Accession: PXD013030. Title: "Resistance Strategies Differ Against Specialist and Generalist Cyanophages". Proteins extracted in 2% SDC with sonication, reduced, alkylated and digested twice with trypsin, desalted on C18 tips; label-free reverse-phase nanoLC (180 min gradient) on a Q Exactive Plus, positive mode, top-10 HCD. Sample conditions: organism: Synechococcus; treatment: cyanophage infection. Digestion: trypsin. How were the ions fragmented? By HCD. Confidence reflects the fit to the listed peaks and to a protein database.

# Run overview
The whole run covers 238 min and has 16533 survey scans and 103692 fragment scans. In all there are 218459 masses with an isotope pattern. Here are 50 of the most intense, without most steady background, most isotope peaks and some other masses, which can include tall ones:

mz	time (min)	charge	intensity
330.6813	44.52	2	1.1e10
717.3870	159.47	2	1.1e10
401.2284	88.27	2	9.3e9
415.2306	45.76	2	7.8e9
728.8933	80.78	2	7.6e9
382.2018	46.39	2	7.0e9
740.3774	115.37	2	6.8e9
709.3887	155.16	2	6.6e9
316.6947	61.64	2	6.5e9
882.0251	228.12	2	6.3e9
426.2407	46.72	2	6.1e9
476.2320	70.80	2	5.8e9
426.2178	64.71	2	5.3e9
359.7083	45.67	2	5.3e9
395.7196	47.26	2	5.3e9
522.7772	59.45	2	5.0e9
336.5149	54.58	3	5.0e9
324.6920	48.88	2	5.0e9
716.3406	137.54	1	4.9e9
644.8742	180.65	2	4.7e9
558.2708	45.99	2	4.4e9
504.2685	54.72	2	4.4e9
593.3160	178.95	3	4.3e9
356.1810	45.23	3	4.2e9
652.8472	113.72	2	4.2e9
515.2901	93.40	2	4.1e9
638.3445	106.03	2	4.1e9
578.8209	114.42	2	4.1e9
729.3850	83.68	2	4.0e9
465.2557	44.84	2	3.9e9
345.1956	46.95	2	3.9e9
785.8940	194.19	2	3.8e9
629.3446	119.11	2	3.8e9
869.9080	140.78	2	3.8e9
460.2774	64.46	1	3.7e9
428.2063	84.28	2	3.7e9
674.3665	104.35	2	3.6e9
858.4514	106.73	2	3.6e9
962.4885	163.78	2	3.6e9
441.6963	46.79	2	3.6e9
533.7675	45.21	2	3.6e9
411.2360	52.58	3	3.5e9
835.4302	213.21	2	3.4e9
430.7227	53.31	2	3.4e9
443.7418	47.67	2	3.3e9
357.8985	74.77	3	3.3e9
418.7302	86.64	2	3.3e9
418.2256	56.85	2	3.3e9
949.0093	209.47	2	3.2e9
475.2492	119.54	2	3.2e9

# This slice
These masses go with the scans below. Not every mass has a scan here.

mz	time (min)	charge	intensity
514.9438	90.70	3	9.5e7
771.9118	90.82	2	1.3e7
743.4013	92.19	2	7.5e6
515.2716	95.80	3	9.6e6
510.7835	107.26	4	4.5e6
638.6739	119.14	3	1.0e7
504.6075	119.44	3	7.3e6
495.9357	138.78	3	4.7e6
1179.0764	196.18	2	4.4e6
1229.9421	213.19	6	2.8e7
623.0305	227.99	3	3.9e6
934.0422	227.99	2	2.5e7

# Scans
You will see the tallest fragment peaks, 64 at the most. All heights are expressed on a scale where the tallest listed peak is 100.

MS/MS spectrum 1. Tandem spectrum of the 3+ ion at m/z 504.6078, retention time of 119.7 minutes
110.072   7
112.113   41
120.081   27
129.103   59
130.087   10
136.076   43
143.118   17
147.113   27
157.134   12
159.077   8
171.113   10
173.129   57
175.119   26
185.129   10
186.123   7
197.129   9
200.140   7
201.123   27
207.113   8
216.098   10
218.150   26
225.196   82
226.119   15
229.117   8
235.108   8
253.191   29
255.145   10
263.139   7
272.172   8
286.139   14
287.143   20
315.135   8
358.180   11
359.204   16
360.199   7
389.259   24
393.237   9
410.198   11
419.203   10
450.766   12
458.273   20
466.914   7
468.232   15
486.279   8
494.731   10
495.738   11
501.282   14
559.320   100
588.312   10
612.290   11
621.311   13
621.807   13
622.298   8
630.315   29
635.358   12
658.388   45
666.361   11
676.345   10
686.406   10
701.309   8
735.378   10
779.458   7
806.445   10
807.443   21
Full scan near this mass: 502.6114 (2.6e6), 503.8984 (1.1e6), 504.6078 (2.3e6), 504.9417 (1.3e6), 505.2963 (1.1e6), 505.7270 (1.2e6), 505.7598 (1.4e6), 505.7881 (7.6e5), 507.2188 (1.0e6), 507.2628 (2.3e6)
Peptide: (+26)-LLEDDNKVTVSPR (0.85)
Peak identities: a1 (112.113); y1 (175.119); a2 (225.196); b2 (253.191); y2-NH3 (255.145); y2 (272.172); y3 (359.204); b7-NH3 2+ (419.203); y8 2+ (450.766); y4 (458.273); y5 (559.320); b5 (612.290); y11-H2O 2+ (621.311); y11-NH3 2+ (621.807); y11 2+ (630.315); y6 (658.388)

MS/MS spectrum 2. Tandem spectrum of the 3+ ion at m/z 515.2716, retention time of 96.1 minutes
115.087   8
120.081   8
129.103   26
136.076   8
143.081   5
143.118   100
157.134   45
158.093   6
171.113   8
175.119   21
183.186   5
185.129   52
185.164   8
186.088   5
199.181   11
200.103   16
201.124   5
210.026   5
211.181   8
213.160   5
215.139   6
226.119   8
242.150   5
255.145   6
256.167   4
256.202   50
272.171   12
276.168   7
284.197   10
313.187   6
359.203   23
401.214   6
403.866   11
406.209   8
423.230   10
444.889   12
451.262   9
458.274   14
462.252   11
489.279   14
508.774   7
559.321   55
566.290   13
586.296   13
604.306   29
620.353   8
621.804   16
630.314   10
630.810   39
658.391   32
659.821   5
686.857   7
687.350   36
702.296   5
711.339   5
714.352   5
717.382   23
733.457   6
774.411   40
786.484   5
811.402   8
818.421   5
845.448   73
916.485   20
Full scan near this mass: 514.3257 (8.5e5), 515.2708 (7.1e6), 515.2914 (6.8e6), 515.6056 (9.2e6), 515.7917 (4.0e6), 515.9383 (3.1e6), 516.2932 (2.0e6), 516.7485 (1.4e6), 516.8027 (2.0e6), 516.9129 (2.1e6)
Peptide: unidentified

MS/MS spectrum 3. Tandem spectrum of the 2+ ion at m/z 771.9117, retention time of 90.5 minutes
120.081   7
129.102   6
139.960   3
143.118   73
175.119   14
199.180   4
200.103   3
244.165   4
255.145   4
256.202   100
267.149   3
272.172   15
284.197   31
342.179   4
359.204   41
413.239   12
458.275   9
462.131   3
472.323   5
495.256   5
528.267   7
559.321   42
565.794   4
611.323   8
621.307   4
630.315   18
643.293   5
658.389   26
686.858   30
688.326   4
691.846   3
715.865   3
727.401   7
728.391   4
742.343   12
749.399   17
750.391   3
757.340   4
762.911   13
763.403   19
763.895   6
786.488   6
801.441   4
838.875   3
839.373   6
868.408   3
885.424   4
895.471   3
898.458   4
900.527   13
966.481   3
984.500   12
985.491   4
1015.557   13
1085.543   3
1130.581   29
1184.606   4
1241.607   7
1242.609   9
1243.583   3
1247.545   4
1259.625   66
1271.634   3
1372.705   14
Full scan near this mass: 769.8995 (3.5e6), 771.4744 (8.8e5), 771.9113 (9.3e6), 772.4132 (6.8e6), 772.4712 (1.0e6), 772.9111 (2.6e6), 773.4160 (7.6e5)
Compared with scan 1, this peptide measures about 31.01 Da heavier. Recurring here: that scan's y1, y2, y3, y4, y5, y6 and y11 2+. Shifted by that mass: scan 1's b2 to 284.197, b5 to 643.293.
Peptide: (cam)-LLEDDNKVTVSPR (0.60)
Peak identities: a1 (143.118); y1 (175.119); y2-NH3 (255.145); a2 (256.202); y2 (272.172); b2 (284.197); y3-NH3 (342.179); y3 (359.204); b3 (413.239); y4 (458.275); b4 (528.267); y5 (559.321); y10 2+ (565.794); y11-H2O 2+ (621.307); y11 2+ (630.315); b5 (643.293); y6 (658.389); y12 2+ (686.858); b6 (757.340); p-H2O 2+ (762.911); p-NH3 2+ (763.403); y7 (786.488); b7-NH3 (868.408); b7 (885.424); y8 (900.527); b8 (984.500); y9 (1015.557); b9 (1085.543); y10 (1130.581); b10 (1184.606); y11-H2O (1241.607); y11-H2O iso1 (1242.609); y11 (1259.625); y12 (1372.705)

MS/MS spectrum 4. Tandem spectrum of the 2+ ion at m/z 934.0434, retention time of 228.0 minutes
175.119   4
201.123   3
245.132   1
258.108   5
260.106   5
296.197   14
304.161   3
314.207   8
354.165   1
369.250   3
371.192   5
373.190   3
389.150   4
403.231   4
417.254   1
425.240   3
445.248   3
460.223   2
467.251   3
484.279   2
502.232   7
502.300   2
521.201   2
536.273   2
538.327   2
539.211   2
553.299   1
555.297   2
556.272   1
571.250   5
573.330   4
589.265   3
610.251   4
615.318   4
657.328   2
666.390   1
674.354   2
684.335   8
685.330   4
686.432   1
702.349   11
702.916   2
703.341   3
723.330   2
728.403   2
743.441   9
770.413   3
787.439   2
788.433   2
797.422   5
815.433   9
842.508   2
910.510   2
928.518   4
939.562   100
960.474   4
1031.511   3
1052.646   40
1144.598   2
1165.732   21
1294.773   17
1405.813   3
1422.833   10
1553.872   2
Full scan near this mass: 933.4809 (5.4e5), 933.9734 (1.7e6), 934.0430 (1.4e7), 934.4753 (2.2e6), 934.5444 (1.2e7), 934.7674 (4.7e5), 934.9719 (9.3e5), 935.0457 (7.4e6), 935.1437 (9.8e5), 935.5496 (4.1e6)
Peptide: LSLMQEILPVGLAVVER (0.99)
Peak identities: y1 (175.119); b2 (201.123); internal-LM (245.132); internal-QE (258.108); internal-MQ (260.106); b3-H2O (296.197); y2 (304.161); b3 (314.207); internal-QEI (371.192); internal-LMQ (373.190); internal-MQE (389.150); y3 (403.231); a4 (417.254); b4 (445.248); internal-SLMQ (460.223); internal-QEIL (484.279); internal-LMQE (502.232); y4 (502.300); b5-H2O (555.297); y5 (573.330); a6 (674.354); b6-H2O (684.335); b6-NH3 (685.330); b6 (702.349); y13-H2O 2+ (702.916); y7 (743.441); a7 (787.439); b7-H2O (797.422); b7 (815.433); y8 (842.508); b8-H2O (910.510); b8 (928.518); y9 (939.562); y10 (1052.646); y11 (1165.732); y12 (1294.773); y13-NH3 (1405.813); y13 (1422.833); y14 (1553.872)

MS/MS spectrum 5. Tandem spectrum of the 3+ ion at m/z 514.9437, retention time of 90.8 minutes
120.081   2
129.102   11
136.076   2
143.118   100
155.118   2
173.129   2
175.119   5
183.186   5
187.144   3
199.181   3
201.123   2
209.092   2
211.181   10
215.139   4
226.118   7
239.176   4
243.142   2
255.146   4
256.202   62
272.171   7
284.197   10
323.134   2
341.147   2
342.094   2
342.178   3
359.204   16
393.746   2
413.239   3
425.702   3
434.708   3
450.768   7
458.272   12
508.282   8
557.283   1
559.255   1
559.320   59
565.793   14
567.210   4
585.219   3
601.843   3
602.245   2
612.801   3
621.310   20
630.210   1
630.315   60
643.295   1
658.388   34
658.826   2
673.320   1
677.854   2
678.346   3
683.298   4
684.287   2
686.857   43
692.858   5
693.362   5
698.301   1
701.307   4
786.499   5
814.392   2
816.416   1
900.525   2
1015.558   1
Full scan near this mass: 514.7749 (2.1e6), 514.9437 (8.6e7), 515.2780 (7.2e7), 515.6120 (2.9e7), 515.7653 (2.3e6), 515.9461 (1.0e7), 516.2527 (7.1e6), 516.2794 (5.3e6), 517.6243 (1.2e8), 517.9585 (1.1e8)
Relative to scan 1, the neutral mass is about 31.01 Da heavier. Recurring here: scan 1's y1, y2, y3, y4, y5, y6, y8 2+ and y11 2+. Moved by the same mass: scan 1's b2 to 284.197, b5 to 643.295.
Peptide: (cam)-LLEDDNKVTVSPR (0.85)
Peak identities: a1 (143.118); internal-VT-CO (173.129); y1 (175.119); internal-VT (201.123); y2-NH3 (255.146); a2 (256.202); y2 (272.171); b2 (284.197); y3-NH3 (342.178); y3 (359.204); y7 2+ (393.746); b3 (413.239); b7-NH3 2+ (434.708); y8 2+ (450.768); y4 (458.272); y9 2+ (508.282); y10-NH3 2+ (557.283); y5 (559.320); y10 2+ (565.793); y11-H2O 2+ (621.310); y11 2+ (630.315); b5 (643.295); y6 (658.388); y12-H2O 2+ (677.854); y12-NH3 2+ (678.346); y12 2+ (686.857); y8 (900.525); y9 (1015.558)

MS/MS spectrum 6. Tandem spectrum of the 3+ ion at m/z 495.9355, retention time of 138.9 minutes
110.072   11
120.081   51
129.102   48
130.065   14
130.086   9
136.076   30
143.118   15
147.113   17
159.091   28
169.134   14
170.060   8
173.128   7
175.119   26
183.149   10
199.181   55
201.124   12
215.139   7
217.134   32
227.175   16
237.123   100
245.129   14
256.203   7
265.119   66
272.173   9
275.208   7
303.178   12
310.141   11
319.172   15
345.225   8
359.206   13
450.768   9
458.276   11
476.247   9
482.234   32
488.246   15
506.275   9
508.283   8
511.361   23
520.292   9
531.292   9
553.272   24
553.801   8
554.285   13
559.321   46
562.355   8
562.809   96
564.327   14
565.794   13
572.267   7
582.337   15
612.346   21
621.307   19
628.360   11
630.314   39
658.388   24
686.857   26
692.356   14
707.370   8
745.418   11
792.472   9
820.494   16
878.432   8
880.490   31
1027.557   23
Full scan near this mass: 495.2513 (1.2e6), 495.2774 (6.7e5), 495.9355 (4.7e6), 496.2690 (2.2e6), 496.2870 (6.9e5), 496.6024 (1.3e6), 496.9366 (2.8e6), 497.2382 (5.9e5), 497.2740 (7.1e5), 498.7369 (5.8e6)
Compared with scan 5, the neutral mass is about 57.02 Da lighter. Recurring here: that scan's y4, y5, y6, y8 2+, y9 2+, y10 2+, y11 2+ and y12 2+. Shifted by that mass: scan 5's b2 to 227.175.
Peptide: LLEDDNKVTVSPR (0.99)
Peak identities: y1 (175.119); a2 (199.181); b2 (227.175); y2 (272.173); y3 (359.206); y8 2+ (450.768); y4 (458.276); y9 2+ (508.283); y5 (559.321); y10 2+ (565.794); y11-H2O 2+ (621.307); y11 2+ (630.314); y6 (658.388); y12 2+ (686.857)

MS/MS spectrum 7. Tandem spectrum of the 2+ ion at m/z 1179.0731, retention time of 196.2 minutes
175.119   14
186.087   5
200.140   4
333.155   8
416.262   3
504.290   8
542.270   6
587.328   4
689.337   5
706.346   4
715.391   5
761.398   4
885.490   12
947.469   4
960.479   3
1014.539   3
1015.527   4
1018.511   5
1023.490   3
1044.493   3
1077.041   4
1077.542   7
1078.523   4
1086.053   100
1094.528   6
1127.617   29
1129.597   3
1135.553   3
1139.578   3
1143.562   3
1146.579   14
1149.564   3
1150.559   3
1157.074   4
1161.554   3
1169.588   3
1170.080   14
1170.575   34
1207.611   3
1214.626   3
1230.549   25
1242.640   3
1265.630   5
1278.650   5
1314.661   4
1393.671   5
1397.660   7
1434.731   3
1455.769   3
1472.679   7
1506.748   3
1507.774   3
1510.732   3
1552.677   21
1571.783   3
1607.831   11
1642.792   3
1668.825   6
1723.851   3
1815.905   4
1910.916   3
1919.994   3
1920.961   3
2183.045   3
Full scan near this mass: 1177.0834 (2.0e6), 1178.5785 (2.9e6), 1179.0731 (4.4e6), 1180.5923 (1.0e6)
Peptide: ADAAGRFPSQNDLEAVQGNIQR (0.90)
Peak identities: y1 (175.119); internal-QG (186.087); y3 (416.262); b6 (542.270); y5 (587.328); b7 (689.337); y6 (715.391); y8 (885.490); y9 (1014.539); y20-H2O 2+ (1077.041); y20-NH3 2+ (1077.542); y20 2+ (1086.053); y10 (1127.617); y21 2+ (1143.562); p-H2O 2+ (1170.080); p-NH3 2+ (1170.575); b12 (1230.549); y11 (1242.640); b14 (1472.679); y14 (1571.783); b16 (1642.792); y15 (1668.825); y16 (1815.905); b21 (2183.045)

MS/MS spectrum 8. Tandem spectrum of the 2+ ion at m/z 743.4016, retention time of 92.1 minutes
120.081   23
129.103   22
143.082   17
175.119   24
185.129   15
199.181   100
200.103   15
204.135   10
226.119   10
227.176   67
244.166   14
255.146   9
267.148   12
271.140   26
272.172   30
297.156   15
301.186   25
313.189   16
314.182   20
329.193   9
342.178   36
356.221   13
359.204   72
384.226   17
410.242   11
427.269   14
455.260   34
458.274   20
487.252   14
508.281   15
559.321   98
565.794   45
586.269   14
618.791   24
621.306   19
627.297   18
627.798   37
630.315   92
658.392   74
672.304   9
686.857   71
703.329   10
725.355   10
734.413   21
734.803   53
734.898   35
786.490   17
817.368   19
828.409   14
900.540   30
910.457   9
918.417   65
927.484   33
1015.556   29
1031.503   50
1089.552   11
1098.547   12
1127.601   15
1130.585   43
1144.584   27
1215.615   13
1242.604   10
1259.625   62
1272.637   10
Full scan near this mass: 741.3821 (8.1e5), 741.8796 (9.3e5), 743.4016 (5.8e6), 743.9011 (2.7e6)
The same neutral mass as scan 6, at another charge, but 47 min earlier. The peaks in common include that scan's y3, y4, y5, y6, y9 2+, y10 2+, y11 2+ and y12 2+.
Peptide: LLEDDNKVTVSPR (0.99)
Peak identities: y1 (175.119); a2 (199.181); b2 (227.176); y2-NH3 (255.146); y2 (272.172); y3-NH3 (342.178); b3 (356.221); y3 (359.204); y4 (458.274); y9 2+ (508.281); y5 (559.321); y10 2+ (565.794); b5 (586.269); y11-H2O 2+ (621.306); y11 2+ (630.315); y6 (658.392); y12 2+ (686.857); y7 (786.490); b7 (828.409); b8-NH3 (910.457); b8 (927.484); y9 (1015.556); b10 (1127.601); y10 (1130.585); y11-NH3 (1242.604); y11 (1259.625)

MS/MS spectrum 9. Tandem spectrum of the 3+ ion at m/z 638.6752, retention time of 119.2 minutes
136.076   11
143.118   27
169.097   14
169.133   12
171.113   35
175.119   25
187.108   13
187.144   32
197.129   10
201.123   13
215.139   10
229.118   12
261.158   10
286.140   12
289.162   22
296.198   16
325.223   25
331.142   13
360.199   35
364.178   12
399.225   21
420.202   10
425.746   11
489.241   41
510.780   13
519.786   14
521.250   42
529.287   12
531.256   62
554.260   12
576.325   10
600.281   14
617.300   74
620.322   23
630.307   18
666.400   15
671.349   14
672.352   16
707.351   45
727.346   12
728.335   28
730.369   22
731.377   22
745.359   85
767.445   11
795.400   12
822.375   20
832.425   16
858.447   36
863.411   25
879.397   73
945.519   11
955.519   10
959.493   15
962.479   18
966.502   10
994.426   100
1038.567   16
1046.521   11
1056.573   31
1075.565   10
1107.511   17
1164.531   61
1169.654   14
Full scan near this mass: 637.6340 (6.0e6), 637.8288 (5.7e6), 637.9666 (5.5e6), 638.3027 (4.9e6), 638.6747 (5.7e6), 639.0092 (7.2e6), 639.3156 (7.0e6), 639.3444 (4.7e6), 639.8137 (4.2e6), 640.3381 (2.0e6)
Peptide: KPVPPFTTSTLQQEANR (0.99)
Peak identities: y1 (175.119); y2 (289.162); b3 (325.223); y3 (360.199); y6-H2O 2+ (364.178); b8-H2O 2+ (425.746); y4 (489.241); b10-H2O 2+ (519.786); b11-H2O 2+ (576.325); y5 (617.300); b6 (666.400); y6-H2O (727.346); y6-NH3 (728.335); y6 (745.359); b7 (767.445); y14 2+ (795.400); y7 (858.447); b9 (955.519); y8 (959.493); b10-H2O (1038.567); y9 (1046.521); b10 (1056.573); b11 (1169.654)

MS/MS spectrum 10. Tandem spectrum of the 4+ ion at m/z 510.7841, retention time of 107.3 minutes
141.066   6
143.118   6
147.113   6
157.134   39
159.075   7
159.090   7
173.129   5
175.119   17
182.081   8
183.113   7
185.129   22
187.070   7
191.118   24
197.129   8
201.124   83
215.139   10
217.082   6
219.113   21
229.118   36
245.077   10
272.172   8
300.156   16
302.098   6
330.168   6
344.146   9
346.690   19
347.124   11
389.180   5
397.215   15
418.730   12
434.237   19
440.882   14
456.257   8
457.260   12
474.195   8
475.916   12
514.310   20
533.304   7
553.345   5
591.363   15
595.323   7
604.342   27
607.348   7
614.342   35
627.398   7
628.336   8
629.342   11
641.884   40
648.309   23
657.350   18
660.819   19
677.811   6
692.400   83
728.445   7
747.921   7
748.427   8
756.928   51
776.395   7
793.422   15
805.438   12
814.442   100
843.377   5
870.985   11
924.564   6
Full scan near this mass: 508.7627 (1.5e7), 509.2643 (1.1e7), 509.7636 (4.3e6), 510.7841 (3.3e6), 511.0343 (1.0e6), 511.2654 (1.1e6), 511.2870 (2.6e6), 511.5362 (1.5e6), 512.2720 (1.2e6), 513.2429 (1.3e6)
Peptide: LADLDETTTRPVTLGK(cam)PR (0.75)
Peak identities: a2 (157.134); internal-AD-CO (159.075); internal-VT-CO (173.129); y1 (175.119); internal-VT-H2O (183.113); b2 (185.129); internal-AD (187.070); internal-PV (197.129); internal-VT (201.124); internal-TL (215.139); internal-DE-CO (217.082); internal-DL (229.118); internal-DE (245.077); y2 (272.172); b3 (300.156); internal-DLD (344.146); internal-TTRP (456.257); y4 (514.310); y10 2+ (591.363); y5 (627.398); y11 2+ (641.884); y6 (728.445); y13-H2O 2+ (747.921); y13-H2O 2+ iso1 (748.427); y13 2+ (756.928); y14-H2O 2+ (805.438); y14 2+ (814.442); y15 2+ (870.985); y8 (924.564)

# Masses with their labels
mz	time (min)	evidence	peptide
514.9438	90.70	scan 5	(cam)-LLEDDNKVTVSPR
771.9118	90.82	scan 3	(cam)-LLEDDNKVTVSPR (uncertain)
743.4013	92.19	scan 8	LLEDDNKVTVSPR
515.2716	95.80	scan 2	unassigned
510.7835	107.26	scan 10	LADLDETTTRPVTLGK(cam)PR (uncertain)
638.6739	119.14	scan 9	KPVPPFTTSTLQQEANR
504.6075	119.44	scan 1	(+26)-LLEDDNKVTVSPR
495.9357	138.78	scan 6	LLEDDNKVTVSPR
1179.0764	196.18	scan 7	ADAAGRFPSQNDLEAVQGNIQR
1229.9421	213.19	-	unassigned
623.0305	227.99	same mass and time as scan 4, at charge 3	LSLMQEILPVGLAVVER
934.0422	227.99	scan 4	LSLMQEILPVGLAVVER